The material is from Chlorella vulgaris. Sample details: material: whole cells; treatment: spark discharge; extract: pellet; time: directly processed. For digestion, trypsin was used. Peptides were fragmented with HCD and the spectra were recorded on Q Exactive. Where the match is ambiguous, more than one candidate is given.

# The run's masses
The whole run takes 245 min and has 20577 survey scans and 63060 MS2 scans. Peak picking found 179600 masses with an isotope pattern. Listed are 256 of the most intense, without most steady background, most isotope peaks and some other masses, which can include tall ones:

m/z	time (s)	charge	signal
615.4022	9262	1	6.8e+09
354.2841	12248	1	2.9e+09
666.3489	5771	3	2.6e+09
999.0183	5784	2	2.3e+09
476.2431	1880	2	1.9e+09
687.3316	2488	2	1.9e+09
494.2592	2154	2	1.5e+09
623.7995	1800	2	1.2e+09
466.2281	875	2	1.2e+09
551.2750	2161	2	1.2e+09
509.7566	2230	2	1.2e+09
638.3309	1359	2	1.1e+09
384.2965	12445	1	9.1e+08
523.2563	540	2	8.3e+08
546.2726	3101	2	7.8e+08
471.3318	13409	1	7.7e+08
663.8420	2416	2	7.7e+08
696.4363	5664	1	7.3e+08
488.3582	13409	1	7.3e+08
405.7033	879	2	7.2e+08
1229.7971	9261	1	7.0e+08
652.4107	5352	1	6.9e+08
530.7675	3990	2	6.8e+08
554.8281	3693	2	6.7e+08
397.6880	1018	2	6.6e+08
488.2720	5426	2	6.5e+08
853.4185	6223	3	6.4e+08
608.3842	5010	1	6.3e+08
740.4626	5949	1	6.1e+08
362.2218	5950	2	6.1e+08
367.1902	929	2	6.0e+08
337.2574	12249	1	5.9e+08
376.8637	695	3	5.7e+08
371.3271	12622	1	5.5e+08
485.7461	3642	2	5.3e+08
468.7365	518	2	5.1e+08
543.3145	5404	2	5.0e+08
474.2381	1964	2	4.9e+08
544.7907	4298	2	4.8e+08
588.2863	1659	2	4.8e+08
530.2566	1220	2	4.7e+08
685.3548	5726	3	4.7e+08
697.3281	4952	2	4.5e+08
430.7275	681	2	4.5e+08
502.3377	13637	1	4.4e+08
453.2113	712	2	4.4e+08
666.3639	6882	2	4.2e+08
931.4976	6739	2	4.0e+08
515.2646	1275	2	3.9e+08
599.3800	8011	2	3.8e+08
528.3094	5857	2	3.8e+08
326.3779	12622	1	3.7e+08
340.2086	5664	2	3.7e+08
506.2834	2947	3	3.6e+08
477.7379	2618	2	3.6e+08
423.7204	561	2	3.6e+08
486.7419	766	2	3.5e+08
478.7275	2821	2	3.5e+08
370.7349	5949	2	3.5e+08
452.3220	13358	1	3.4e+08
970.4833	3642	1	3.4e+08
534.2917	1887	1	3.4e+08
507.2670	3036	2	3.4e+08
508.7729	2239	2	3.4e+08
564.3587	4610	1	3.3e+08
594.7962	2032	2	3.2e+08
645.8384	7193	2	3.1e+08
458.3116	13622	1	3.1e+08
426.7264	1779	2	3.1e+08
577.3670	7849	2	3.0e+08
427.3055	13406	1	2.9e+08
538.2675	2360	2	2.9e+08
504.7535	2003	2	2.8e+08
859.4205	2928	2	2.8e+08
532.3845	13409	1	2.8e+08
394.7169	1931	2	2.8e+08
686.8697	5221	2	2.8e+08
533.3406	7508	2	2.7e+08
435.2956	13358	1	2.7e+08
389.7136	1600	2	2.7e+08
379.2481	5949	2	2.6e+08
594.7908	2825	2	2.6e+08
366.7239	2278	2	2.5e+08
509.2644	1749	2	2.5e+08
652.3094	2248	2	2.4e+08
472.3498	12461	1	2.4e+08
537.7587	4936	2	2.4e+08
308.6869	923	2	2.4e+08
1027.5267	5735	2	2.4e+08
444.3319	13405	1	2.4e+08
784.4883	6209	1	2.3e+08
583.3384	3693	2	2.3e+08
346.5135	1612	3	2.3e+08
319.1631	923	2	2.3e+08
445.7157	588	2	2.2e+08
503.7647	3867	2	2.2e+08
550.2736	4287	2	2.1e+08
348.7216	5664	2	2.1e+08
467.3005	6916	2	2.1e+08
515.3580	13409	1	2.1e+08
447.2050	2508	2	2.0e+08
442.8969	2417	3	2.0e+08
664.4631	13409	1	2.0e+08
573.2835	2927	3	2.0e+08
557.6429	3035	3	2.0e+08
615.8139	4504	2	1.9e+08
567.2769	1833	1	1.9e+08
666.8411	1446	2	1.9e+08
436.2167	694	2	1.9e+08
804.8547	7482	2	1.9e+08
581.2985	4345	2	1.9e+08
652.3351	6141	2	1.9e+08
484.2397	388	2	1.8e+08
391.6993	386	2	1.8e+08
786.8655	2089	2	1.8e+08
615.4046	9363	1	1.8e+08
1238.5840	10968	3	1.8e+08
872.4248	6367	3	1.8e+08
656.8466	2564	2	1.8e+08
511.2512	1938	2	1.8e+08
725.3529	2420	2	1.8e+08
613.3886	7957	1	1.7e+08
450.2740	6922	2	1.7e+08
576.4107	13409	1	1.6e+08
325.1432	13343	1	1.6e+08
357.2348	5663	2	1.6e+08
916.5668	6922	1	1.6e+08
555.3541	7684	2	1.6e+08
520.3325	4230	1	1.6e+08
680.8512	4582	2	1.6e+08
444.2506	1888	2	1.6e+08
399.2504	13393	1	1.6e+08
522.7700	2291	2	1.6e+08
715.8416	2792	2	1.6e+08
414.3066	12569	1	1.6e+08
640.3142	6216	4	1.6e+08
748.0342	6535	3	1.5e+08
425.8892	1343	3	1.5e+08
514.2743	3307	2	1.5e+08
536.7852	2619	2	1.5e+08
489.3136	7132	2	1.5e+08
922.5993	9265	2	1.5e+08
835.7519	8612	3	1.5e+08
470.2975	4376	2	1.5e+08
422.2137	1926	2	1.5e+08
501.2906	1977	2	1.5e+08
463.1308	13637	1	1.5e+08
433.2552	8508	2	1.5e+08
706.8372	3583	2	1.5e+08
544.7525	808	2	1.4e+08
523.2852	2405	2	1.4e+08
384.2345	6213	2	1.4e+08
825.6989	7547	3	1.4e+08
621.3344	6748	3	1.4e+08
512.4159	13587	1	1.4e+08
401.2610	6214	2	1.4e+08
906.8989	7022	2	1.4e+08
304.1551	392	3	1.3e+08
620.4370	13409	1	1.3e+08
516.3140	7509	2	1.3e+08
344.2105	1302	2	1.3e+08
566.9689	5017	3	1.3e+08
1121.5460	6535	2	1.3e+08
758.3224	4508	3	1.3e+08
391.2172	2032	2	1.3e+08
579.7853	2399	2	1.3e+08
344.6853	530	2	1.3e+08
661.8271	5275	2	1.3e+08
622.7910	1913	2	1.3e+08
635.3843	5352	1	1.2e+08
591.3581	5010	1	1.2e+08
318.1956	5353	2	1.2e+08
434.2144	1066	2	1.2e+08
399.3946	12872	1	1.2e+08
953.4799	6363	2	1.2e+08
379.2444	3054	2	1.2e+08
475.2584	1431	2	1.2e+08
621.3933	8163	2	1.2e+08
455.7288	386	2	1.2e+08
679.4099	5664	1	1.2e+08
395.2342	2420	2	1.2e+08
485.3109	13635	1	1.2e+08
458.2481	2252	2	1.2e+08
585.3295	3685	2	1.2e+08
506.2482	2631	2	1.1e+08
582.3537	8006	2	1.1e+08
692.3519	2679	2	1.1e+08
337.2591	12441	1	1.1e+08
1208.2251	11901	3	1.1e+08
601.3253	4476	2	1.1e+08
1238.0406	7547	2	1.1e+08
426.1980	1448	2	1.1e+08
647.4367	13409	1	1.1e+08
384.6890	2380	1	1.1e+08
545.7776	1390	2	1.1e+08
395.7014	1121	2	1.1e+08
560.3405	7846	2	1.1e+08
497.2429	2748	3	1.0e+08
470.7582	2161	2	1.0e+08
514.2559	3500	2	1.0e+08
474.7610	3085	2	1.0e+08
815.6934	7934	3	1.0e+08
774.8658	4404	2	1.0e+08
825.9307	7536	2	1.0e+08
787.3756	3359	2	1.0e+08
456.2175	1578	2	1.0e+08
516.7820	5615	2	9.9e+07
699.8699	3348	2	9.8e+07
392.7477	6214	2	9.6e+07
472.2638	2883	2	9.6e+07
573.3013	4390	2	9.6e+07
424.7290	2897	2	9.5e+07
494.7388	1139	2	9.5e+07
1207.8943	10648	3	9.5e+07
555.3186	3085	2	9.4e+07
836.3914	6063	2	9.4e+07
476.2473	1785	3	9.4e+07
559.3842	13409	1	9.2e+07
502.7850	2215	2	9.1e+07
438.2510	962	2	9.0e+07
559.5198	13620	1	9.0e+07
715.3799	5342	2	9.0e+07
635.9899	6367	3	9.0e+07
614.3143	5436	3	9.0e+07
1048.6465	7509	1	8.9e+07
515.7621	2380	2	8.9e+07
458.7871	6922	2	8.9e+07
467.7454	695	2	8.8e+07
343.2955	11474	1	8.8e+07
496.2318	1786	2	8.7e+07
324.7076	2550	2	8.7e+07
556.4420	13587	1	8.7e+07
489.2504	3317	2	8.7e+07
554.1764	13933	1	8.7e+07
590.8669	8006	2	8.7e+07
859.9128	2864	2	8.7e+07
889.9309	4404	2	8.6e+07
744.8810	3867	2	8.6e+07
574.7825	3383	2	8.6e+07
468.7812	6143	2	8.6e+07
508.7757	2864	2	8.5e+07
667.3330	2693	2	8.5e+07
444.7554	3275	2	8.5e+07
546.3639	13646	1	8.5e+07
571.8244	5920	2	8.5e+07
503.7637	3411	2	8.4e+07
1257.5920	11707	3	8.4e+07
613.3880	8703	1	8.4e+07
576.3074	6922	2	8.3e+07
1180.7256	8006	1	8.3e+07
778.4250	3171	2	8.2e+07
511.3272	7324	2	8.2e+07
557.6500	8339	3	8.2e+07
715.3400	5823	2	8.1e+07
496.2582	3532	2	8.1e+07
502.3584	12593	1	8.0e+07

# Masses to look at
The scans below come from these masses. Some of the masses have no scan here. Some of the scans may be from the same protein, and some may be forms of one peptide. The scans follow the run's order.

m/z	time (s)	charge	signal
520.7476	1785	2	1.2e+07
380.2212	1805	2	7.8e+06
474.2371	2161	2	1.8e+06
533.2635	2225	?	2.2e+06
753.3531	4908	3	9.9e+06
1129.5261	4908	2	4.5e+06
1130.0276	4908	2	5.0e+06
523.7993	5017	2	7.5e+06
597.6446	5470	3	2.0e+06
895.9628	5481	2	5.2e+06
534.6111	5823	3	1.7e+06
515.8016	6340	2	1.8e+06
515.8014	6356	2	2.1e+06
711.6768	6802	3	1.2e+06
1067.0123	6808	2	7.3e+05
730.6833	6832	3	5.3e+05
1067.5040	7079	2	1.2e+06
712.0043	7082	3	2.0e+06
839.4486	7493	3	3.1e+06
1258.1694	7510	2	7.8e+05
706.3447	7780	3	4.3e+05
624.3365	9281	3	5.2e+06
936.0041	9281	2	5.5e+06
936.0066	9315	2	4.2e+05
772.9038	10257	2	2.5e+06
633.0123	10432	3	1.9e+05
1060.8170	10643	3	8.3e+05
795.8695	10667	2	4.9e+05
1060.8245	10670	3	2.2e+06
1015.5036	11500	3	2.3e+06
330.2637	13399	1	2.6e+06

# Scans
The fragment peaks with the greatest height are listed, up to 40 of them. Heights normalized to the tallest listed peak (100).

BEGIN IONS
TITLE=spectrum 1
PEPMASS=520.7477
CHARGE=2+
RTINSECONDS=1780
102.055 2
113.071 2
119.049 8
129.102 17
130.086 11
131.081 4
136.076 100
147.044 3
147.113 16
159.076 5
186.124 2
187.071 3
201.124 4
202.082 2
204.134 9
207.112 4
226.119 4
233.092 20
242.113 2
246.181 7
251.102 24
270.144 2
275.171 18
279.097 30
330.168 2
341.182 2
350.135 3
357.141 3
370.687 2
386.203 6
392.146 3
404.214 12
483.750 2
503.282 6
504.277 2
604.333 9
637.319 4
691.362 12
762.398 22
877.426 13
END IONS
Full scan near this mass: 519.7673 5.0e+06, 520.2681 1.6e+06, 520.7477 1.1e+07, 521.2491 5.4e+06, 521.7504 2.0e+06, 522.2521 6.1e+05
Assignments: {"y1": 147.113, "y2": 204.134, "y3": 275.171, "y4": 404.214, "y5": 503.282, "y6": 604.333, "y7": 691.362, "y8": 762.398, "y9": 877.426, "b2": 279.097, "b3": 350.135, "y1-H2O": 129.102, "y1-NH3": 130.086, "y2-H2O": 186.124, "y4-H2O": 386.203, "a2": 251.102, "internal AS-CO": 131.081, "internal AS": 159.076, "internal DA": 187.071, "internal TV": 201.124, "internal TVE": 330.168, "Imm-E": 102.055, "Imm-Y": 136.076}
Sequence: YDASTVEAGK
Probability: 0.99

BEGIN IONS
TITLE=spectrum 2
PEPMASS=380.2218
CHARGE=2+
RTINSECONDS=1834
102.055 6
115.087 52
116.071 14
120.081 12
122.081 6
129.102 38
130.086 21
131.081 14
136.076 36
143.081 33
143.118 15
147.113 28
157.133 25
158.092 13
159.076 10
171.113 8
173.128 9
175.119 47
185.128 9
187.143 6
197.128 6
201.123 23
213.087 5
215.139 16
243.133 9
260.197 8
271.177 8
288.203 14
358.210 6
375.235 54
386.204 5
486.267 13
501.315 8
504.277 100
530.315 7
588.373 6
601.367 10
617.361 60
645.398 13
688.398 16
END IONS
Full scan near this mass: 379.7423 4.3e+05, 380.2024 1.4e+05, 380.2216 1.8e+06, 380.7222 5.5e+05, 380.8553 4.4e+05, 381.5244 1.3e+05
Assignments: {"y1": 175.119, "y2": 288.203, "y3": 375.235, "y4": 504.277, "y5": 617.361, "y6": 688.398, "b2": 143.081, "y1-NH3": 158.092, "y2-NH3": 271.177, "y3-NH3": 358.210, "y4-H2O": 486.267, "a2": 115.087, "internal AI-CO": 157.133, "internal SL-CO": 173.128, "internal AI": 185.128, "internal SL": 201.123, "internal IE-CO": 215.139, "internal IE": 243.133, "Imm-E": 102.055}
Sequence: AAIESLR
Probability: 0.98

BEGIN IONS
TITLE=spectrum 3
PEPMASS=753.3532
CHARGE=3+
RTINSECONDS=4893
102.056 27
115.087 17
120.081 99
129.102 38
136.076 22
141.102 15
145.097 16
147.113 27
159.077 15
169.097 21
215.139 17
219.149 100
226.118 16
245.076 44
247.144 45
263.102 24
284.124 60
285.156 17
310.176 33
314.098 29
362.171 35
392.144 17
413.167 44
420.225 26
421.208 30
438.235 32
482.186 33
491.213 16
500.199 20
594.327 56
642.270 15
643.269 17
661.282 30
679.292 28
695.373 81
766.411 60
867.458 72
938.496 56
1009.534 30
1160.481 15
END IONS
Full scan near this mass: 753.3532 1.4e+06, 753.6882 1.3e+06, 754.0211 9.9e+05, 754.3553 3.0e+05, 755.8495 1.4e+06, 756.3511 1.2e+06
Assignments: {"y1": 147.113, "y2": 310.176, "y3": 438.235, "y5": 594.327, "y6": 695.373, "y7": 766.411, "y8": 867.458, "y9": 938.496, "y10": 1009.534, "b2": 247.144, "b3": 362.171, "b4": 491.213, "b6": 679.292, "y1-H2O": 129.102, "y3-H2O": 420.225, "y3-NH3": 421.208, "b6-H2O": 661.282, "b11-H2O": 1160.481, "a2": 219.149, "internal PA-CO": 141.102, "internal SA": 159.077, "internal PA": 169.097, "internal DE": 245.076, "internal FD": 263.102, "internal PAD": 284.124, "internal GVQ": 285.156, "internal FDE": 392.144, "internal PADE": 413.167, "internal PADES": 500.199, "Imm-E": 102.056, "Imm-F": 120.081, "Imm-Y": 136.076}
Sequence: VFDESTPADESAAATATGVQYK
Probability: 0.99

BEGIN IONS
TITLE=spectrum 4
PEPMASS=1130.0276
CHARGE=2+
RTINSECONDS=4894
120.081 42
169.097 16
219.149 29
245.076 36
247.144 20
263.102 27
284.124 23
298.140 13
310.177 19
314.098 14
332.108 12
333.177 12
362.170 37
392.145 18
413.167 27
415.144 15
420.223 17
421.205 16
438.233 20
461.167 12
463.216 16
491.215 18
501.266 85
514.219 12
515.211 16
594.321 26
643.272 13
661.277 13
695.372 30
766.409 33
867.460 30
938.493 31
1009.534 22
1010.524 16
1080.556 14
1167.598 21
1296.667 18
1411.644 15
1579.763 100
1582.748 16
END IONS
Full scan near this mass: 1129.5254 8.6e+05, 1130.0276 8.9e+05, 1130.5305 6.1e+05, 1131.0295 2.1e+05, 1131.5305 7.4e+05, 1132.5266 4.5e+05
Assignments: {"y2": 310.177, "y3": 438.233, "y5": 594.321, "y6": 695.372, "y7": 766.409, "y8": 867.460, "y9": 938.493, "y10": 1009.534, "y11": 1080.556, "y12": 1167.598, "y13": 1296.667, "y14": 1411.644, "y16": 1579.763, "b2": 247.144, "b3": 362.170, "b4": 491.215, "y3-H2O": 420.223, "y3-NH3": 421.205, "b6-H2O": 661.277, "a2": 219.149, "a4": 463.216, "internal PA": 169.097, "internal DE": 245.076, "internal FD": 263.102, "internal PAD": 284.124, "internal DES-H2O": 314.098, "internal DES": 332.108, "internal FDE": 392.145, "internal PADE": 413.167, "Imm-F": 120.081}
Sequence: VFDESTPADESAAATATGVQYK picked at isotope +1
Probability: 0.99

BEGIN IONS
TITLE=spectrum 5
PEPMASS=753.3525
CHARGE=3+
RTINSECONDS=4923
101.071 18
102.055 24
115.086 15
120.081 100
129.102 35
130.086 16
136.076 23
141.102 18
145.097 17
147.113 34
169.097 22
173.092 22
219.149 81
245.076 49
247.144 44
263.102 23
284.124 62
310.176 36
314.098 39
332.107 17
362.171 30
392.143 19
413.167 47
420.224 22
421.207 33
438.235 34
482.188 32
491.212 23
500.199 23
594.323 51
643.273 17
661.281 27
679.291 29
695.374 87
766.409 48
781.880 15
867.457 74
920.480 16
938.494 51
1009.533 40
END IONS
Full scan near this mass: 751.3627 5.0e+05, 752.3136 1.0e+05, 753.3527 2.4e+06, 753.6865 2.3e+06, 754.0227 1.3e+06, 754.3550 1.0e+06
The same precursor as scan 3. Shared peaks include that scan's y2, y3, y5, y6, y7, y8, y9 and y10.
Assignments: {"y1": 147.113, "y2": 310.176, "y3": 438.235, "y5": 594.323, "y6": 695.374, "y7": 766.409, "y8": 867.457, "y9": 938.494, "y10": 1009.533, "b2": 247.144, "b3": 362.171, "b4": 491.212, "b6": 679.291, "y1-H2O": 129.102, "y1-NH3": 130.086, "y3-H2O": 420.224, "y3-NH3": 421.207, "y9-H2O": 920.480, "b6-H2O": 661.281, "a2": 219.149, "internal PA-CO": 141.102, "internal AT-CO": 145.097, "internal PA": 169.097, "internal AT": 173.092, "internal DE": 245.076, "internal FD": 263.102, "internal PAD": 284.124, "internal DES-H2O": 314.098, "internal DES": 332.107, "internal FDE": 392.143, "internal PADE": 413.167, "internal PADES": 500.199, "Imm-Q": 101.071, "Imm-E": 102.055, "Imm-F": 120.081, "Imm-Y": 136.076}
Sequence: VFDESTPADESAAATATGVQYK
Probability: 0.99

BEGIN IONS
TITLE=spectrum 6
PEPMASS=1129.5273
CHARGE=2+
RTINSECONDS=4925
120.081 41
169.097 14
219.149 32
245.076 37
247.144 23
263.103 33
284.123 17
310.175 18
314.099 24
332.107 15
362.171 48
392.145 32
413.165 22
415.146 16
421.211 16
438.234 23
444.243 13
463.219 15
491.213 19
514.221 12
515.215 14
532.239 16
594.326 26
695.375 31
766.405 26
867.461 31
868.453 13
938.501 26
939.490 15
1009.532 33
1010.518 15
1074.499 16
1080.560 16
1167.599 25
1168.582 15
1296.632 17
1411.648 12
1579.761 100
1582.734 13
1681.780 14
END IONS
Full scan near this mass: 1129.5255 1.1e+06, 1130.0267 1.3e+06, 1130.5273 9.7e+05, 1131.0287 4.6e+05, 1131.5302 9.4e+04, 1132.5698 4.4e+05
Same neutral mass as scan 3, in a different charge state. The peaks in common include scan 3's y2, y3, y5, y6, y7, y8, y9 and y10.
Assignments: {"y2": 310.175, "y3": 438.234, "y5": 594.326, "y6": 695.375, "y7": 766.405, "y8": 867.461, "y9": 938.501, "y10": 1009.532, "y11": 1080.560, "y12": 1167.599, "y13": 1296.632, "y14": 1411.648, "y16": 1579.761, "b2": 247.144, "b3": 362.171, "b4": 491.213, "y3-NH3": 421.211, "a2": 219.149, "a4": 463.219, "internal PA": 169.097, "internal DE": 245.076, "internal FD": 263.103, "internal PAD": 284.123, "internal DES-H2O": 314.099, "internal DES": 332.107, "internal FDE": 392.145, "internal PADE": 413.165, "Imm-F": 120.081}
Sequence: VFDESTPADESAAATATGVQYK
Probability: 0.99

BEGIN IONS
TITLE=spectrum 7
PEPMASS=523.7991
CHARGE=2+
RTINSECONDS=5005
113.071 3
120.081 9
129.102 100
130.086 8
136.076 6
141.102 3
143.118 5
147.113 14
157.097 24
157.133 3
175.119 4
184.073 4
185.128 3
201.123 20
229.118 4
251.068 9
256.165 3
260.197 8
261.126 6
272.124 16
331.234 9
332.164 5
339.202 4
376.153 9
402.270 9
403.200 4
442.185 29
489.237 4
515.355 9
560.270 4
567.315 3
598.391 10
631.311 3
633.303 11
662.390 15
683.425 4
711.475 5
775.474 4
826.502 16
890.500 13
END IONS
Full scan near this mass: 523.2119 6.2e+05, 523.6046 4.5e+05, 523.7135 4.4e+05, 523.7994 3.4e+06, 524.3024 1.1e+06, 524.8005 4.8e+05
Assignments: {"y1": 147.113, "y2": 260.197, "y3": 331.234, "y4": 402.270, "y5": 515.355, "y6": 662.390, "y7": 775.474, "y8": 890.500, "b2": 157.097, "b3": 272.124, "y1-NH3": 130.086, "y6-CH4SO": 598.391, "y7-CH4SO": 711.475, "y8-CH4SO": 826.502, "a2": 129.102, "internal LA-CO": 157.133, "internal LA": 185.128, "internal DI-CO": 201.123, "internal DI": 229.118, "internal LAA": 256.165, "internal IM(+15.99)": 261.126, "internal M(+15.99)LA": 332.164, "internal DIM(+15.99)": 376.153, "internal M(+15.99)LAA": 403.200, "internal DIM(+15.99)L": 489.237}
Sequence: GVDIM(+15.99)LAALK
Probability: 0.99

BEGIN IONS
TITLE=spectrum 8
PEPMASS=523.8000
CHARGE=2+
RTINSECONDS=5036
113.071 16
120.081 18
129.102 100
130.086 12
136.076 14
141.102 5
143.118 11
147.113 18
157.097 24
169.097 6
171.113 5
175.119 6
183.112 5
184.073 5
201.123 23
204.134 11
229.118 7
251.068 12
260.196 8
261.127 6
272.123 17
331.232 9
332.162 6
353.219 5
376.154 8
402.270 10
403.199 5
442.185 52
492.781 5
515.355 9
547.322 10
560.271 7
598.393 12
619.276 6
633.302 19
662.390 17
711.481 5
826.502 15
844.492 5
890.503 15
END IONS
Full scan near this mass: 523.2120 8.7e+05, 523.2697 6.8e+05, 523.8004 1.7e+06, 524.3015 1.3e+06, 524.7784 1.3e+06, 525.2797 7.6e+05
The same precursor as scan 7. The peaks in common include scan 7's b3, y1, y2, y3, y4, y5, y6 and y8.
Assignments: {"y1": 147.113, "y2": 260.196, "y3": 331.232, "y4": 402.270, "y5": 515.355, "y6": 662.390, "y8": 890.503, "b2": 157.097, "b3": 272.123, "y1-NH3": 130.086, "y6-CH4SO": 598.393, "y8-CH4SO": 826.502, "a2": 129.102, "internal DI-CO": 201.123, "internal DI": 229.118, "internal IM(+15.99)": 261.127, "internal M(+15.99)LA": 332.162, "internal DIM(+15.99)": 376.154, "internal M(+15.99)LAA": 403.199}
Sequence: GVDIM(+15.99)LAALK
Probability: 0.99

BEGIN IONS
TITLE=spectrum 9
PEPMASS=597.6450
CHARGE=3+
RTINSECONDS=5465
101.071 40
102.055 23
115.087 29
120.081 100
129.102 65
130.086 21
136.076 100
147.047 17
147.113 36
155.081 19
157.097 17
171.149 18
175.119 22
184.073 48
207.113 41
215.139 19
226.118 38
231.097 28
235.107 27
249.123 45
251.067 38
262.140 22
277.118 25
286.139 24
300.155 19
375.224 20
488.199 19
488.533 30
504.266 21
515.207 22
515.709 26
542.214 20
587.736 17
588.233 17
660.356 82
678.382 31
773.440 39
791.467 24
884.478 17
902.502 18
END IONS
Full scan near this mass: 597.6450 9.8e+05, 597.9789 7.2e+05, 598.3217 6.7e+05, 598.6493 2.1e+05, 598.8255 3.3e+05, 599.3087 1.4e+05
Assignments: {"y1": 147.113, "y2": 262.140, "y3": 375.224, "y4": 504.266, "y6": 660.356, "y7": 773.440, "b2": 235.107, "y1-H2O": 129.102, "y1-NH3": 130.086, "y8-NH3": 884.478, "a2": 207.113, "internal GVE": 286.139, "Imm-Q": 101.071, "Imm-E": 102.055, "Imm-Y": 136.076}
Sequence: YATEIASGPQLGVELDK
Probability: 0.90

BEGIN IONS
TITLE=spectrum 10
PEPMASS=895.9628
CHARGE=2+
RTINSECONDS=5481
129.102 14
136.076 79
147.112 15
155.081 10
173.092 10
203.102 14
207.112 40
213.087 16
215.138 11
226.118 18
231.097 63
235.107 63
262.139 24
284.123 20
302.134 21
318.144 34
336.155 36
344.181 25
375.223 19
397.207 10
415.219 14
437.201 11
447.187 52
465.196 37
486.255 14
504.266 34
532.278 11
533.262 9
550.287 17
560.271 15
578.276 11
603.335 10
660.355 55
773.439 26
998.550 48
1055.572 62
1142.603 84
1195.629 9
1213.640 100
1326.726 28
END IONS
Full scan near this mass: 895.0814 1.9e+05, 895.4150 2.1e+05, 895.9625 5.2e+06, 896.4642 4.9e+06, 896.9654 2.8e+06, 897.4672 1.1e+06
The same neutral mass as scan 9, in a different charge state and at about the same time. The peaks in common include that scan's b2, y1, y2, y3, y4, y6 and y7.
Assignments: {"y1": 147.112, "y2": 262.139, "y3": 375.223, "y4": 504.266, "y5": 603.335, "y6": 660.355, "y7": 773.439, "y9": 998.550, "y10": 1055.572, "y11": 1142.603, "y12": 1213.640, "y13": 1326.726, "b2": 235.107, "b3": 336.155, "b4": 465.196, "b5": 578.276, "y1-H2O": 129.102, "y4-H2O": 486.255, "y12-H2O": 1195.629, "b3-H2O": 318.144, "b4-H2O": 447.187, "b5-H2O": 560.271, "a2": 207.112, "a4": 437.201, "a5": 550.287, "internal GP": 155.081, "internal AT": 173.092, "internal TE-CO": 203.102, "internal TE-H2O": 213.087, "internal PQ": 226.118, "internal TE": 231.097, "internal ATE-H2O": 284.123, "internal ATE": 302.134, "internal TEI": 344.181, "internal ATEI": 415.219, "Imm-Y": 136.076}
Sequence: YATEIASGPQLGVELDK
Probability: 0.99

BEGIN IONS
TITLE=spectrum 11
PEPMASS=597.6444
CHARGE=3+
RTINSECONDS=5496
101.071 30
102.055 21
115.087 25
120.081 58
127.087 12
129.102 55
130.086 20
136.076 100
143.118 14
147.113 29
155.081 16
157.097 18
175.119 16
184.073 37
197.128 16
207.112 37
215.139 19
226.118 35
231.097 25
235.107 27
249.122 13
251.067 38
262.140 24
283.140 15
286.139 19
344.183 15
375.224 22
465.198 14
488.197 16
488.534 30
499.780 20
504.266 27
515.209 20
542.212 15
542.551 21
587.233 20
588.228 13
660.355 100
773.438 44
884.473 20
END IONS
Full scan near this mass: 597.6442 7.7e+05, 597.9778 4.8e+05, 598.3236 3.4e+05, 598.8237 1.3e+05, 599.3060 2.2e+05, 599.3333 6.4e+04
The same neutral mass as scan 10, in a different charge state and at about the same time. Recurring here: that scan's b2, b4, y1, y2, y3, y4, y6 and y7.
Assignments: {"y1": 147.113, "y2": 262.140, "y3": 375.224, "y4": 504.266, "y6": 660.355, "y7": 773.438, "y9^2": 499.780, "b2": 235.107, "b4": 465.198, "y1-H2O": 129.102, "y1-NH3": 130.086, "y8-NH3": 884.473, "a2": 207.112, "internal GP-CO": 127.087, "internal GP": 155.081, "internal GV": 157.097, "internal PQ": 226.118, "internal TE": 231.097, "internal GPQ": 283.140, "internal GVE": 286.139, "internal TEI": 344.183, "Imm-Q": 101.071, "Imm-E": 102.055, "Imm-Y": 136.076}
Sequence: YATEIASGPQLGVELDK
Probability: 0.99

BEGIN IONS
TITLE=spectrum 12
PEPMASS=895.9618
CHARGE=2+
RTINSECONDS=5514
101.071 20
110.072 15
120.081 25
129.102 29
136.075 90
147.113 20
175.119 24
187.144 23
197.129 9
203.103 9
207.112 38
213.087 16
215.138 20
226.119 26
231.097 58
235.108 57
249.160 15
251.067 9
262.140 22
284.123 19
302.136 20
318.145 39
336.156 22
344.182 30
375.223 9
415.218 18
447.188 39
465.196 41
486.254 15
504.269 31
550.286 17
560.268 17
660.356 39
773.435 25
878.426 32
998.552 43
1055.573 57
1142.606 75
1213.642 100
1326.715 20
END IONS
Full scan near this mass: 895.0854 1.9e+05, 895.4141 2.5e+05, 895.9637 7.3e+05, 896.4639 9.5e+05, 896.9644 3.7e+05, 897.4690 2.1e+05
Same precursor as scan 10. The peaks in common include that scan's y4, y6, y7, y9, y10, y11, y12 and y13.
Assignments: {"y1": 147.113, "y2": 262.140, "y3": 375.223, "y4": 504.269, "y6": 660.356, "y7": 773.435, "y9": 998.552, "y10": 1055.573, "y11": 1142.606, "y12": 1213.642, "y13": 1326.715, "b2": 235.108, "b3": 336.156, "b4": 465.196, "y1-H2O": 129.102, "y4-H2O": 486.254, "b3-H2O": 318.145, "b4-H2O": 447.188, "b5-H2O": 560.268, "a2": 207.112, "internal TE-CO": 203.103, "internal TE-H2O": 213.087, "internal PQ": 226.119, "internal TE": 231.097, "internal ATE-H2O": 284.123, "internal ATE": 302.136, "internal TEI": 344.182, "internal ATEI": 415.218, "Imm-Q": 101.071, "Imm-Y": 136.075}
Sequence: YATEIASGPQLGVELDK
Probability: 0.99

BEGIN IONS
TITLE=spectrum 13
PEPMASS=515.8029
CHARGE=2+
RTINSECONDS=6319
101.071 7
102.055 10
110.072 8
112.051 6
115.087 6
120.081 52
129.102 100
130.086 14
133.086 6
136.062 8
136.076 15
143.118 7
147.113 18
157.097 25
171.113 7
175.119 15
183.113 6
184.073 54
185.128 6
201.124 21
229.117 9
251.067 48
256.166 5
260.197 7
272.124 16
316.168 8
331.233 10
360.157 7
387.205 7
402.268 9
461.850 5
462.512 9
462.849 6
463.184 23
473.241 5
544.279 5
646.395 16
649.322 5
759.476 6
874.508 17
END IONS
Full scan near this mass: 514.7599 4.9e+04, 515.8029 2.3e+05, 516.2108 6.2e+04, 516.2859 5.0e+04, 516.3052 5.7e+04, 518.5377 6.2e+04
Relative to scan 7, the neutral mass is about 15.99 Da lighter. Recurring here: scan 7's b2, b3, y1, y2, y3 and y4. Shifted by that mass: that scan's y6 to 646.395, y7 to 759.476, y8 to 874.508.
Assignments: {"y1": 147.113, "y2": 260.197, "y3": 331.233, "y4": 402.268, "y6": 646.395, "y7": 759.476, "y8": 874.508, "b2": 157.097, "b3": 272.124, "y1-NH3": 130.086, "a2": 129.102, "internal LAA": 256.166, "internal MLA": 316.168, "internal DIM": 360.157, "internal MLAA": 387.205, "internal DIML": 473.241}
Sequence: GVDIMLAALK
Probability: 0.99

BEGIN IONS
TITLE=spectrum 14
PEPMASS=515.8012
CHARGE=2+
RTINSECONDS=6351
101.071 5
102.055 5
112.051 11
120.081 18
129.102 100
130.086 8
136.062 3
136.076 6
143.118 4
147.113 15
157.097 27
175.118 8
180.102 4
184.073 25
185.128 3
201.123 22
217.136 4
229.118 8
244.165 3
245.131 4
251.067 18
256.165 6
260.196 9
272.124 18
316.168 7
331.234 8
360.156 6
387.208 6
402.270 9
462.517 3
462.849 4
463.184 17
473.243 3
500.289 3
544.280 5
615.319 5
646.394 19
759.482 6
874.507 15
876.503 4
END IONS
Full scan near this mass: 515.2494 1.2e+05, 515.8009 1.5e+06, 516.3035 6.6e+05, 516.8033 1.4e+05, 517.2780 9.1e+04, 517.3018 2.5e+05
Same precursor as scan 13. Recurring here: that scan's b3, y1, y2, y3, y4, y6, y7 and y8.
Assignments: {"y1": 147.113, "y2": 260.196, "y3": 331.234, "y4": 402.270, "y6": 646.394, "y7": 759.482, "y8": 874.507, "b2": 157.097, "b3": 272.124, "y1-NH3": 130.086, "a2": 129.102, "internal LA": 185.128, "internal DI-CO": 201.123, "internal IM-CO": 217.136, "internal DI": 229.118, "internal IM": 245.131, "internal LAA": 256.165, "internal MLA": 316.168, "internal DIM": 360.156, "internal MLAA": 387.208, "internal DIML": 473.243}
Sequence: GVDIMLAALK
Probability: 0.99

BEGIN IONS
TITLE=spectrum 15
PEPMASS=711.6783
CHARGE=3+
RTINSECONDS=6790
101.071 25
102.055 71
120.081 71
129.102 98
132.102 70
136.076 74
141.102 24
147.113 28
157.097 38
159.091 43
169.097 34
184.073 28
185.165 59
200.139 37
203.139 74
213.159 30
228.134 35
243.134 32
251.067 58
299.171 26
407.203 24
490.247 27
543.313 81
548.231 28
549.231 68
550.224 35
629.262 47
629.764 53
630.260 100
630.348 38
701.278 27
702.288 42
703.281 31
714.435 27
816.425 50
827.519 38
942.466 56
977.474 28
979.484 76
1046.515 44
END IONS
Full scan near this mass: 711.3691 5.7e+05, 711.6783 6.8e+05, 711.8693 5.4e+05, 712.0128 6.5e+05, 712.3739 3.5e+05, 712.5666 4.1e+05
Assignments: {"y1": 147.113, "y5": 543.313, "y6": 630.348, "y7": 816.425, "y9": 1046.515, "b2": 157.097, "a2": 129.102, "Imm-E": 102.055, "Imm-W": 159.091}
Sequence: GVEGIVNGM(+15.99)DVTEWSPALDK
Probability: 0.90

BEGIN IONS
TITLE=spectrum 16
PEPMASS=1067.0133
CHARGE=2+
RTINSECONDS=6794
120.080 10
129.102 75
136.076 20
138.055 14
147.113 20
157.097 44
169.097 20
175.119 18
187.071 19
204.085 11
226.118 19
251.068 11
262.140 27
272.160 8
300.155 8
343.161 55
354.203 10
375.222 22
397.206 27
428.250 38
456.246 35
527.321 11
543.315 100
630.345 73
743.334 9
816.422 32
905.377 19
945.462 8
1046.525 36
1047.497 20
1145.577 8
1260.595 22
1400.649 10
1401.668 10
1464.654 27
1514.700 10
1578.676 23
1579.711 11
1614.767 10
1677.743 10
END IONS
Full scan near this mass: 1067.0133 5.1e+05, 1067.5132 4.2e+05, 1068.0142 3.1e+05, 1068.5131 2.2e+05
Same neutral mass as scan 15, at another charge and at about the same time. Recurring here: that scan's b2, y1, y5, y6, y7 and y9.
Assignments: {"y1": 147.113, "y2": 262.140, "y3": 375.222, "y5": 543.315, "y6": 630.345, "y7": 816.422, "y8": 945.462, "y9": 1046.525, "y10": 1145.577, "y11": 1260.595, "y13": 1464.654, "b2": 157.097, "b4": 343.161, "b5": 456.246, "y4-H2O": 428.250, "y14-CH4SO": 1514.700, "a2": 129.102, "internal PA": 169.097, "internal EG": 187.071, "internal EGI": 300.155, "internal PALD": 397.206}
Sequence: GVEGIVNGM(+15.99)DVTEWSPALDK
Probability: 0.99

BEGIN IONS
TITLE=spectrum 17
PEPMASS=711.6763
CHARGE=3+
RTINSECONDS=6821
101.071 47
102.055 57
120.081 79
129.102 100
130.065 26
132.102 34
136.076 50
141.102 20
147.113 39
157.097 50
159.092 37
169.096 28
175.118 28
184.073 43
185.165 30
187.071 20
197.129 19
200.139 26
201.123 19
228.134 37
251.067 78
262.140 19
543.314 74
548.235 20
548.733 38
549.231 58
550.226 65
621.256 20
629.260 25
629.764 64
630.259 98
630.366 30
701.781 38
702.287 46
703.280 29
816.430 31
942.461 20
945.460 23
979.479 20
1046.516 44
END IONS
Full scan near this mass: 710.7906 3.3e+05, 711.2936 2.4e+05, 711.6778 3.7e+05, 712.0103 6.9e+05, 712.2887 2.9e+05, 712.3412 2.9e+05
The same neutral mass as scan 16, in a different charge state and at about the same time. Shared peaks include scan 16's b2, y1, y2, y5, y7, y8 and y9.
Assignments: {"y1": 147.113, "y2": 262.140, "y5": 543.314, "y7": 816.430, "y8": 945.460, "y9": 1046.516, "b2": 157.097, "a2": 129.102, "Imm-E": 102.055, "Imm-W": 159.092}
Sequence: GVEGIVNGM(+15.99)DVTEWSPALDK
Probability: 0.90

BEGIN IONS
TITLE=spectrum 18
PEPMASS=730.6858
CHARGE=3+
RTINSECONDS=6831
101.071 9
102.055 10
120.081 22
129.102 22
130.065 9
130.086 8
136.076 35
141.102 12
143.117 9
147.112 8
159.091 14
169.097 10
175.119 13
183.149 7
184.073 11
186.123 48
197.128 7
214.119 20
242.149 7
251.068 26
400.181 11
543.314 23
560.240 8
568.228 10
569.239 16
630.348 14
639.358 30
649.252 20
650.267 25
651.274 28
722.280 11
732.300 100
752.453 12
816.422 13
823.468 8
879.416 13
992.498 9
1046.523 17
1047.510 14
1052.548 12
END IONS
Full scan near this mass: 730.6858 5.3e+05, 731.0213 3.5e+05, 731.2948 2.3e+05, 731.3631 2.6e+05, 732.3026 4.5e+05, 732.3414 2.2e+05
Assignments: {"y1": 147.112, "y5": 543.314, "y6": 630.348, "y7": 816.422, "y9": 1046.523, "b2": 214.119, "b4": 400.181, "y1-H2O": 129.102, "y1-NH3": 130.086, "a2": 186.123, "Imm-E": 102.055, "Imm-W": 159.091}
Sequence: (+57.02)-GVEGIVNGM(+15.99)DVTEWSPALDK
Probability: 0.35
Runners-up: something unlisted (0.65)

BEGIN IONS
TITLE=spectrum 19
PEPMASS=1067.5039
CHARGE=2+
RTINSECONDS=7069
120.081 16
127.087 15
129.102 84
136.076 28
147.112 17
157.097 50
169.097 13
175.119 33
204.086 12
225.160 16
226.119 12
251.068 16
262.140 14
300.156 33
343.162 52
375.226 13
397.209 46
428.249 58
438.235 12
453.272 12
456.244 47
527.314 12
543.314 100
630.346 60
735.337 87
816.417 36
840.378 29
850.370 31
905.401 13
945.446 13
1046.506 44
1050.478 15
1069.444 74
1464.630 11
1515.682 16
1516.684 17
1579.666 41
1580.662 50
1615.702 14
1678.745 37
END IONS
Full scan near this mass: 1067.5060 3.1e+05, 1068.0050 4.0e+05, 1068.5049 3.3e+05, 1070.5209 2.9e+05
Against scan 15, this peptide measures about 0.98 Da heavier. Recurring here: scan 15's b2, y1, y5, y6, y7 and y9.
Assignments: {"y1": 147.112, "y2": 262.140, "y3": 375.226, "y5": 543.314, "y6": 630.346, "y7": 816.417, "y9": 1046.506, "y14": 1579.666, "y15": 1678.745, "b2": 157.097, "b4": 343.162, "b5": 456.244, "y4-H2O": 428.249, "b5-H2O": 438.235, "a2": 129.102, "internal PA": 169.097, "internal EGI": 300.156, "internal PALD": 397.209, "y14 13C": 1580.662}
Sequence: GVEGIVN(+0.98)GM(+15.99)DVTEWSPALDK
Probability: 0.90

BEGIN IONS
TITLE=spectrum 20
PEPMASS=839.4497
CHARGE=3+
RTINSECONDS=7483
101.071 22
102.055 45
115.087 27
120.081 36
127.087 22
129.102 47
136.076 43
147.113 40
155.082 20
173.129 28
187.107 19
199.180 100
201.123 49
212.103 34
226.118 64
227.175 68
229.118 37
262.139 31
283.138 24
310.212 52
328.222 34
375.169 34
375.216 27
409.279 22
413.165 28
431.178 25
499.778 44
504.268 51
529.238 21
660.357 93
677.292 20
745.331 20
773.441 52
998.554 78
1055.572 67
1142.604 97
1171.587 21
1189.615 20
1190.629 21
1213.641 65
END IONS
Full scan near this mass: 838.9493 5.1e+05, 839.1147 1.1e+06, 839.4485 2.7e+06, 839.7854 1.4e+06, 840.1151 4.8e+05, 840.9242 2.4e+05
Assignments: {"y1": 147.113, "y2": 262.139, "y4": 504.268, "y6": 660.357, "y7": 773.441, "y9": 998.554, "y9^2": 499.778, "y10": 1055.572, "y11": 1142.604, "y12": 1213.641, "b2": 227.175, "b3": 328.222, "b11": 1189.615, "y1-H2O": 129.102, "b3-H2O": 310.212, "b4-H2O": 409.279, "a2": 199.180, "internal GP-CO": 127.087, "internal GP": 155.082, "internal TV-CO": 173.129, "internal VS": 187.107, "internal TV": 201.123, "internal PN": 212.103, "internal PQ": 226.118, "internal VE": 229.118, "internal GPQ": 283.138, "internal PNY": 375.169, "Imm-Q": 101.071, "Imm-E": 102.055, "Imm-Y": 136.076, "b11 13C": 1190.629}
Sequence: LLTVSPNYATEIASGPQLGVELDK picked at isotope +1
Probability: 0.99

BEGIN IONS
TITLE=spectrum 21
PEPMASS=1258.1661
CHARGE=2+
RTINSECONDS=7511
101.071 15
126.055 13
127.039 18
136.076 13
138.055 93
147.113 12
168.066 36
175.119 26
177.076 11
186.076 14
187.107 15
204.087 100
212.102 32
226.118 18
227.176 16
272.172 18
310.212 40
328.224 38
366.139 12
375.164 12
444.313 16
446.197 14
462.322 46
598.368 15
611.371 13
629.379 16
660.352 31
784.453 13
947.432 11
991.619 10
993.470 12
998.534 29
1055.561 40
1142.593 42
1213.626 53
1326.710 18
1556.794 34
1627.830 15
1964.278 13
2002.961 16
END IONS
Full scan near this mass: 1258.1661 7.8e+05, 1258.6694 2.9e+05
Against scan 10, this peptide measures about 724.41 Da heavier. Shared peaks include that scan's y1, y6, y9, y10, y11, y12 and y13.
Assignments: {"y1": 147.113, "y6": 660.352, "y9": 998.534, "y10": 1055.561, "y11": 1142.593, "y12": 1213.626, "y13": 1326.710, "y15": 1556.794, "y16": 1627.830, "b2": 227.176, "b3": 328.224, "b6": 611.371, "b3-H2O": 310.212, "internal PNY": 375.164, "internal PNYA": 446.197, "Imm-Q": 101.071, "Imm-Y": 136.076}
Sequence: LLTVSPNYATEIASGPQLGVELDK
Probability: 0.99

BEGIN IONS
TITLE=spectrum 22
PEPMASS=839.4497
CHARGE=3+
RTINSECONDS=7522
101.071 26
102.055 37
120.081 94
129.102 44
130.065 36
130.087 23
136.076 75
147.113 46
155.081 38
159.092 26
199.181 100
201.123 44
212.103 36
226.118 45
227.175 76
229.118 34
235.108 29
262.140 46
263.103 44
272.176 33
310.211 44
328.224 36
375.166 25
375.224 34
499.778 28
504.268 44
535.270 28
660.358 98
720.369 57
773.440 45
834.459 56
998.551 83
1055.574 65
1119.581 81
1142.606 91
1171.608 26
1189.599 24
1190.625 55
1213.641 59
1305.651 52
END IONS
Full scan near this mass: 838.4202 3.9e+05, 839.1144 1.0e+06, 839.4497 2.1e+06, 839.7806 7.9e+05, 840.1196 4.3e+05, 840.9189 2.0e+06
Assignments: {"y1": 147.113, "y2": 262.140, "y3": 375.224, "y4": 504.268, "y6": 660.358, "y7": 773.440, "y9": 998.551, "y9^2": 499.778, "y10": 1055.574, "y11": 1142.606, "y12": 1213.641, "b2": 227.175, "b3": 328.224, "b11": 1189.599, "y1-H2O": 129.102, "y1-NH3": 130.087, "b3-H2O": 310.211, "b11-H2O": 1171.608, "a2": 199.181, "internal GP": 155.081, "internal TV": 201.123, "internal PN": 212.103, "internal PQ": 226.118, "internal VE": 229.118, "internal YA": 235.108, "internal PNY": 375.166, "Imm-Q": 101.071, "Imm-E": 102.055, "Imm-Y": 136.076}
Sequence: LLTVSPNYATEIASGPQLGVELDK picked at isotope +1
Probability: 0.99

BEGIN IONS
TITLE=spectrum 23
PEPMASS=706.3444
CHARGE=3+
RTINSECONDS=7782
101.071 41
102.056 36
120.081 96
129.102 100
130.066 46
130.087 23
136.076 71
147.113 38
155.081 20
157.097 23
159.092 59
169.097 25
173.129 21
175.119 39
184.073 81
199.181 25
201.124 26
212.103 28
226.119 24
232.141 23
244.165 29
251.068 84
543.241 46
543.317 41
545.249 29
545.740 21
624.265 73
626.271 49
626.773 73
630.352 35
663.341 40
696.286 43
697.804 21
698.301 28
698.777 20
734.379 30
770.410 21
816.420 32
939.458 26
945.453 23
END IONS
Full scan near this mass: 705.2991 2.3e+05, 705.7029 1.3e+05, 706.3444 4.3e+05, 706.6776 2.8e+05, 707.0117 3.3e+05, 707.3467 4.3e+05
Against scan 17, the neutral mass is about 16.00 Da lighter. The peaks in common include that scan's b2, y1, y5, y7 and y8.
Assignments: {"y1": 147.113, "y5": 543.317, "y6": 630.352, "y7": 816.420, "y8": 945.453, "b2": 157.097, "y1-NH3": 130.087, "a2": 129.102, "Imm-E": 102.056, "Imm-W": 159.092}
Sequence: GVEGIVNGMDVTEWSPALDK
Probability: 0.90

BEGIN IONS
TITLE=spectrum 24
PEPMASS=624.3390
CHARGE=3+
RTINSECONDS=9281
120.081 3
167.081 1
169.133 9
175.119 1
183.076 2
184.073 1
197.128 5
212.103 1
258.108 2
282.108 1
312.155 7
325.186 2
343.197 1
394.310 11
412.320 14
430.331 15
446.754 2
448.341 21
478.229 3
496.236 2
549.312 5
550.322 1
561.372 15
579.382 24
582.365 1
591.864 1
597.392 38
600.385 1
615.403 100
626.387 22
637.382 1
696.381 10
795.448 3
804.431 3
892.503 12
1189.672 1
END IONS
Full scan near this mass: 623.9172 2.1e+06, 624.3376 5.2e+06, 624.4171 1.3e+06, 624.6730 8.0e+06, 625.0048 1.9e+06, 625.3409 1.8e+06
Assignments: {"y1": 175.119, "y5": 549.312, "y6": 696.381, "y7": 795.448, "y8": 892.503, "y8^2": 446.754, "y11": 1189.672, "b3": 258.108, "b2-H2O": 183.076, "Imm-F": 120.081}
Sequence: EAGLPVDPSIPVFGFIGR
Probability: 0.90

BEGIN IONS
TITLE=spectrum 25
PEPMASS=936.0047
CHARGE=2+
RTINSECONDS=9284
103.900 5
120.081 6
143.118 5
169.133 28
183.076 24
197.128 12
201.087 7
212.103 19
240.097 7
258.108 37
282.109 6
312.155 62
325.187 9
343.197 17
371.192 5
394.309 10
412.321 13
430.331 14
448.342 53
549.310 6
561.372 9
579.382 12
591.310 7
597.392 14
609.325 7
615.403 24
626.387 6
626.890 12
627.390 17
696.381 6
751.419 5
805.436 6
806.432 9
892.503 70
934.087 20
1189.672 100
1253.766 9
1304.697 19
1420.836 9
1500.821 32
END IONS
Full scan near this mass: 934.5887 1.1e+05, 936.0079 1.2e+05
Same neutral mass as scan 24, at another charge and at about the same time. Shared peaks include scan 24's b3, y5, y6, y8 and y11.
Assignments: {"y5": 549.310, "y6": 696.381, "y8": 892.503, "y11": 1189.672, "y12": 1304.697, "y14": 1500.821, "b2": 201.087, "b3": 258.108, "b4": 371.192, "b2-H2O": 183.076, "b3-H2O": 240.097, "a4": 343.197, "internal PV-CO": 169.133, "internal PV": 197.128, "internal PVD": 312.155, "internal PVDPSI": 609.325, "Imm-F": 120.081}
Sequence: EAGLPVDPSIPVFGFIGR
Probability: 0.90

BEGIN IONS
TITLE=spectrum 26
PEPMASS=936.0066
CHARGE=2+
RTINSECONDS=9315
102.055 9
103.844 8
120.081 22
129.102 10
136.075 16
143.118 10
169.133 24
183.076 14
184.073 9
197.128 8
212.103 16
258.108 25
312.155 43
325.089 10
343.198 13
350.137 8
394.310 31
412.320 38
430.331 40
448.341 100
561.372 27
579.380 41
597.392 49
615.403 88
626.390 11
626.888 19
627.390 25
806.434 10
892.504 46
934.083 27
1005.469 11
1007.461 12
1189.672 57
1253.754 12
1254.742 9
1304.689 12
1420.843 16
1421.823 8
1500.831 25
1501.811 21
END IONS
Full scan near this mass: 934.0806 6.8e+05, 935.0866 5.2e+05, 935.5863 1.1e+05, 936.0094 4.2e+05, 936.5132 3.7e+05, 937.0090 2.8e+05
The same neutral mass as scan 24, in a different charge state. The peaks in common include scan 24's b3, y8 and y11.
Assignments: {"y8": 892.504, "y11": 1189.672, "y12": 1304.689, "y14": 1500.831, "b3": 258.108, "b2-H2O": 183.076, "a1": 102.055, "internal PVD": 312.155, "Imm-F": 120.081}
Sequence: EAGLPVDPSIPVFGFIGR
Probability: 0.90

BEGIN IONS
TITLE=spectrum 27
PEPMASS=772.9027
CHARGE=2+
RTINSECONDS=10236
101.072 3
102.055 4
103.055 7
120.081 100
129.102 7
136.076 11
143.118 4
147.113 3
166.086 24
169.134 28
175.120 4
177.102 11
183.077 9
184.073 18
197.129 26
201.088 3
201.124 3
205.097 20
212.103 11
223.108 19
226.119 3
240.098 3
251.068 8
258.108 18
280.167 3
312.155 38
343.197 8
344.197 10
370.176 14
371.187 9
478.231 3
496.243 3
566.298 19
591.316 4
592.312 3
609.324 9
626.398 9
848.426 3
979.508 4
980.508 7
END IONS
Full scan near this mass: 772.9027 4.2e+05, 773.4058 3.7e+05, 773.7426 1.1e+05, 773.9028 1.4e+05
Compared with scan 25, this peptide measures about 326.20 Da lighter. Shared peaks include that scan's b2 and b3. Shifted by that mass: that scan's y5 to 223.108 (y2 here), y6 to 370.176 (y3 here), y8 to 566.298 (y5 here).
Assignments: {"y1": 166.086, "y2": 223.108, "y3": 370.176, "y5": 566.298, "b2": 201.088, "b3": 258.108, "b10": 979.508, "y2-H2O": 205.097, "b2-H2O": 183.077, "b3-H2O": 240.098, "a1": 102.055, "internal PV-CO": 169.134, "internal PV": 197.129, "internal SI": 201.124, "internal PVD": 312.155, "internal PVF": 344.197, "internal PVDPS": 496.243, "internal PVDPSI": 609.324, "Imm-F": 120.081}
Sequence: EAGLPVDPSIPVFGF
Probability: 0.99

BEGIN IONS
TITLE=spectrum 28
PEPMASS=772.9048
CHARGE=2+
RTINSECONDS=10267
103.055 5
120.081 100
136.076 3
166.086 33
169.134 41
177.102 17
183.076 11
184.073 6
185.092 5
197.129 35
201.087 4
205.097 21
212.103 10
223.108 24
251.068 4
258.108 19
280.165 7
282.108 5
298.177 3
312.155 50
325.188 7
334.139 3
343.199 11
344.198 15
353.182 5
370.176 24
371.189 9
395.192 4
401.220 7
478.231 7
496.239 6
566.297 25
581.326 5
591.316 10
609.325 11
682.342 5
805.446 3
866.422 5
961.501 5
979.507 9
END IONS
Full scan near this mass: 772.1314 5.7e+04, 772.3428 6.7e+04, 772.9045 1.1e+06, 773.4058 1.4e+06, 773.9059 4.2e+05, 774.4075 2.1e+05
Same precursor as scan 27. Shared peaks include that scan's b2, b3, b10, y1, y2, y3 and y5.
Assignments: {"y1": 166.086, "y2": 223.108, "y3": 370.176, "y5": 566.297, "b2": 201.087, "b3": 258.108, "b4": 371.189, "b7": 682.342, "b9": 866.422, "b10": 979.507, "y2-H2O": 205.097, "b2-H2O": 183.076, "b4-H2O": 353.182, "b10-H2O": 961.501, "a4": 343.199, "internal PV-CO": 169.134, "internal PS": 185.092, "internal PV": 197.129, "internal PSI-H2O": 280.165, "internal PSI": 298.177, "internal PVD": 312.155, "internal PVF": 344.198, "internal PVFG": 401.220, "internal PVDPS": 496.239, "internal PVDPSI": 609.325, "Imm-F": 120.081}
Sequence: EAGLPVDPSIPVFGF
Probability: 0.99

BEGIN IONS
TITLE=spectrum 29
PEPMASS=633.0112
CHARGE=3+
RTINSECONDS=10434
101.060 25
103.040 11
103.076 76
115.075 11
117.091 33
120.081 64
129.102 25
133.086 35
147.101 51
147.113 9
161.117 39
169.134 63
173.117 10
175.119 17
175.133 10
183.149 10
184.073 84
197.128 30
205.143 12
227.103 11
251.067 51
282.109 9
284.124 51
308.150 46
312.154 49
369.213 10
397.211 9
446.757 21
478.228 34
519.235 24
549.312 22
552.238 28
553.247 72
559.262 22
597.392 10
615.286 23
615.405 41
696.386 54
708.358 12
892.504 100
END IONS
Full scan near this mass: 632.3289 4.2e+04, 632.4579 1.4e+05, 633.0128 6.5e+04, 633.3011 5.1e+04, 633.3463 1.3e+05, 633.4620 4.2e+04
Against scan 24, the neutral mass is about 26.02 Da heavier. The peaks in common include scan 24's y1, y5, y6, y8 and y8^2. Moved by the same mass: scan 24's b3 to 284.124.
Assignments: {"y1": 175.119, "y3^2": 173.117, "y5": 549.312, "y6": 696.386, "y8": 892.504, "y8^2": 446.757, "b2": 227.103, "b3": 284.124, "b4": 397.211, "b7": 708.358, "a4": 369.213, "internal PVD": 312.154, "Imm-F": 120.081}
Sequence: (+26.02)-EAGLPVDPSIPVFGFIGR
Probability: 0.85
Runners-up: something unlisted (0.15)

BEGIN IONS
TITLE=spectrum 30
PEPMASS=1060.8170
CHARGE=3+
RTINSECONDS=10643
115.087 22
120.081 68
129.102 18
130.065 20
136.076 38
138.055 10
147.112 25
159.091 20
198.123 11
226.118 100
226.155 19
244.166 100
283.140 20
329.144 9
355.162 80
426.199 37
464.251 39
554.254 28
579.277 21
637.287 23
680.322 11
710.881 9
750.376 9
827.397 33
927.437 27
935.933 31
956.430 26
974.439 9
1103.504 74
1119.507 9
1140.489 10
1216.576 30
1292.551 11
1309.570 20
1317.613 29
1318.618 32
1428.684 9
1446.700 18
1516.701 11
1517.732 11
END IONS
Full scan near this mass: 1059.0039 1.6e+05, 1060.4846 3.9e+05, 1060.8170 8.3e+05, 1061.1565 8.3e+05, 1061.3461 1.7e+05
Assignments: {"y1": 147.112, "y2": 244.166, "y4": 464.251, "y5": 579.277, "y6": 680.322, "y7": 827.397, "y8": 956.430, "y9": 1103.504, "y10": 1216.576, "y11": 1317.613, "y12": 1446.700, "y13": 1517.732, "b11": 1309.570, "y1-H2O": 129.102, "y2-H2O": 226.155, "y12-H2O": 1428.684, "y16-H2O^2": 927.437, "b11-NH3": 1292.551, "b13-H2O": 1516.701, "internal PQ-CO": 198.123, "internal PQ": 226.118, "internal QEA": 329.144, "internal PQE": 355.162, "internal PQEA": 426.199, "Imm-F": 120.081, "Imm-Y": 136.076, "Imm-W": 159.091, "y11 13C": 1318.618}
Sequence: FWGDDYNQLGLPQEAQ(+0.98)TLFEFTDGYPK
Probability: 0.60
Runners-up: FWGDDYNQLGLPQEAQTLFEFTDGYPK picked at isotope +1 (0.15); FWGDDYN(+0.98)QLGLPQEAQTLFEFTDGYPK (0.10); something unlisted (0.15)

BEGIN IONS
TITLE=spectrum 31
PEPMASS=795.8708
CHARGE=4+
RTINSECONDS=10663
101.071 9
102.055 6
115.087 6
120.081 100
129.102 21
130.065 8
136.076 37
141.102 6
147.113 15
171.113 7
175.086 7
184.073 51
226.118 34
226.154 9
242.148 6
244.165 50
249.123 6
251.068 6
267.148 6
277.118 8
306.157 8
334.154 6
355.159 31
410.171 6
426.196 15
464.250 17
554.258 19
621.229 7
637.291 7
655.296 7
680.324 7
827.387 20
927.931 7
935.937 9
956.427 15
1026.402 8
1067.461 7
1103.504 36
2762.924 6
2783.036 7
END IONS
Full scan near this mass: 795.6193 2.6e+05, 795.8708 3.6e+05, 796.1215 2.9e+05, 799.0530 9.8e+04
Assignments: {"y1": 147.113, "y2": 244.165, "y4": 464.250, "y6": 680.324, "y7": 827.387, "y8": 956.427, "y9": 1103.504, "y16^2": 935.937, "b2": 334.154, "b5": 621.229, "b8": 1026.402, "y1-H2O": 129.102, "y2-H2O": 226.154, "a2": 306.157, "internal LG": 171.113, "internal PQ": 226.118, "internal QL": 242.148, "internal FT": 249.123, "internal FE": 277.118, "internal PQE": 355.159, "internal PQEA": 426.196, "internal PQEAQ": 554.258, "Imm-Q": 101.071, "Imm-E": 102.055, "Imm-F": 120.081, "Imm-Y": 136.076}
Sequence: FWGDDYNQLGLPQEAQTLFEFTDGYPK picked at isotope +1
Probability: 0.90

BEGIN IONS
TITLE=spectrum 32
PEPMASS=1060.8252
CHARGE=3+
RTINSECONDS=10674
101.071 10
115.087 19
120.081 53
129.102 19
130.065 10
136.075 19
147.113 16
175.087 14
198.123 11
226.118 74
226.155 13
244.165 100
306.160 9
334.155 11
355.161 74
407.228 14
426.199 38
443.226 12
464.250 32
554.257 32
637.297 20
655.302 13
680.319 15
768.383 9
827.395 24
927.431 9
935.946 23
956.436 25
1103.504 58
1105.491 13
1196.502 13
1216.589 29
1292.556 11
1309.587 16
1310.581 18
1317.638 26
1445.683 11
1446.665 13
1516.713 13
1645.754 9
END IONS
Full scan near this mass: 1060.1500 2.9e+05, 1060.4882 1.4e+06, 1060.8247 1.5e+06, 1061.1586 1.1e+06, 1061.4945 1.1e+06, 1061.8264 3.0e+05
Assignments: {"y1": 147.113, "y2": 244.165, "y3": 407.228, "y4": 464.250, "y6": 680.319, "y7": 827.395, "y8": 956.436, "y9": 1103.504, "y10": 1216.589, "y11": 1317.638, "y12": 1445.683, "y16^2": 935.946, "b2": 334.155, "b10": 1196.502, "b11": 1309.587, "y1-H2O": 129.102, "y2-H2O": 226.155, "y16-NH3^2": 927.431, "b11-NH3": 1292.556, "a2": 306.160, "internal PQ-CO": 198.123, "internal PQ": 226.118, "internal PQE": 355.161, "internal PQEA": 426.199, "internal PQEAQ": 554.257, "internal PQEAQT": 655.302, "Imm-Q": 101.071, "Imm-F": 120.081, "Imm-Y": 136.075, "b11 13C": 1310.581}
Sequence: FWGDDYNQLGLPQEAQTLFEFTDGYPK picked at isotope +1
Probability: 0.99

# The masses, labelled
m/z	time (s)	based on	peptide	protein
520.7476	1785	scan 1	YDASTVEAGK	Starch synthase, chloroplastic/amyloplastic (A0A9D4TWM7)
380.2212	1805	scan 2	AAIESLR	Starch synthase, chloroplastic/amyloplastic (A0A9D4TWM7)
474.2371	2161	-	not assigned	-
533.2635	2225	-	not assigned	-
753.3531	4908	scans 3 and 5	VFDESTPADESAAATATGVQYK	Starch synthase, chloroplastic/amyloplastic (A0A9D4TWM7)
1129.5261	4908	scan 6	VFDESTPADESAAATATGVQYK	Starch synthase, chloroplastic/amyloplastic (A0A9D4TWM7)
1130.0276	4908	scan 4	VFDESTPADESAAATATGVQYK picked at isotope +1	Starch synthase, chloroplastic/amyloplastic (A0A9D4TWM7)
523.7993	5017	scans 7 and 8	GVDIM(+15.99)LAALK	Starch synthase, chloroplastic/amyloplastic (A0A9D4TWM7)
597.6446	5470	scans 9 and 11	YATEIASGPQLGVELDK	Starch synthase, chloroplastic/amyloplastic (A0A9D4TWM7)
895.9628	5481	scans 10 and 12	YATEIASGPQLGVELDK	Starch synthase, chloroplastic/amyloplastic (A0A9D4TWM7)
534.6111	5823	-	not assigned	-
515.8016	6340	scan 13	GVDIMLAALK	Starch synthase, chloroplastic/amyloplastic (A0A9D4TWM7)
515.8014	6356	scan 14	GVDIMLAALK	Starch synthase, chloroplastic/amyloplastic (A0A9D4TWM7)
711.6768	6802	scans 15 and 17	GVEGIVNGM(+15.99)DVTEWSPALDK	Starch synthase, chloroplastic/amyloplastic (A0A9D4TWM7)
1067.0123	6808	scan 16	GVEGIVNGM(+15.99)DVTEWSPALDK	Starch synthase, chloroplastic/amyloplastic (A0A9D4TWM7)
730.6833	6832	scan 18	(+57.02)-GVEGIVNGM(+15.99)DVTEWSPALDK (only a guess)	Starch synthase, chloroplastic/amyloplastic (A0A9D4TWM7), if the peptide is right
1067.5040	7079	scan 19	GVEGIVN(+0.98)GM(+15.99)DVTEWSPALDK	Starch synthase, chloroplastic/amyloplastic (A0A9D4TWM7)
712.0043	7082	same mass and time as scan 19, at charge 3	GVEGIVN(+0.98)GM(+15.99)DVTEWSPALDK	Starch synthase, chloroplastic/amyloplastic (A0A9D4TWM7)
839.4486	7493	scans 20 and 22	LLTVSPNYATEIASGPQLGVELDK picked at isotope +1	Starch synthase, chloroplastic/amyloplastic (A0A9D4TWM7)
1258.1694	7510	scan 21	LLTVSPNYATEIASGPQLGVELDK	Starch synthase, chloroplastic/amyloplastic (A0A9D4TWM7)
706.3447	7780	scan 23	GVEGIVNGMDVTEWSPALDK	Starch synthase, chloroplastic/amyloplastic (A0A9D4TWM7)
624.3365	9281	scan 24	EAGLPVDPSIPVFGFIGR	Starch synthase, chloroplastic/amyloplastic (A0A9D4TWM7)
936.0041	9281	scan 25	EAGLPVDPSIPVFGFIGR	Starch synthase, chloroplastic/amyloplastic (A0A9D4TWM7)
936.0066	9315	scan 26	EAGLPVDPSIPVFGFIGR	Starch synthase, chloroplastic/amyloplastic (A0A9D4TWM7)
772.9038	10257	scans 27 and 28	EAGLPVDPSIPVFGF	Starch synthase, chloroplastic/amyloplastic (A0A9D4TWM7)
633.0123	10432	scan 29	(+26.02)-EAGLPVDPSIPVFGFIGR	Starch synthase, chloroplastic/amyloplastic (A0A9D4TWM7)
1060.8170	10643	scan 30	FWGDDYNQLGLPQEAQ(+0.98)TLFEFTDGYPK (modification uncertain)	Starch synthase, chloroplastic/amyloplastic (A0A9D4TWM7)
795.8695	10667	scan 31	FWGDDYNQLGLPQEAQTLFEFTDGYPK picked at isotope +1	Starch synthase, chloroplastic/amyloplastic (A0A9D4TWM7)
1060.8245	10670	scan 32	FWGDDYNQLGLPQEAQTLFEFTDGYPK picked at isotope +1	Starch synthase, chloroplastic/amyloplastic (A0A9D4TWM7)
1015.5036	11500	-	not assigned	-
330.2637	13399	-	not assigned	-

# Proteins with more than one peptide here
- Scans 1, 2, 3, 4, 5, 6, 7, 8, 9, 10, 11, 12, 13, 14, 15, 16, 17, 19, 20, 21, 22, 23, 24, 25, 26, 27, 28, 29, 30, 31 and 32: 10 peptides of Starch synthase, chloroplastic/amyloplastic (D9Q98_001920, A0A9D4TWM7). These scans cover residues 189-195, 249-297, 312-335, 341-360, 366-375, 385-402 and 408-417 of its 601 residues. Scan 18 may belong here too.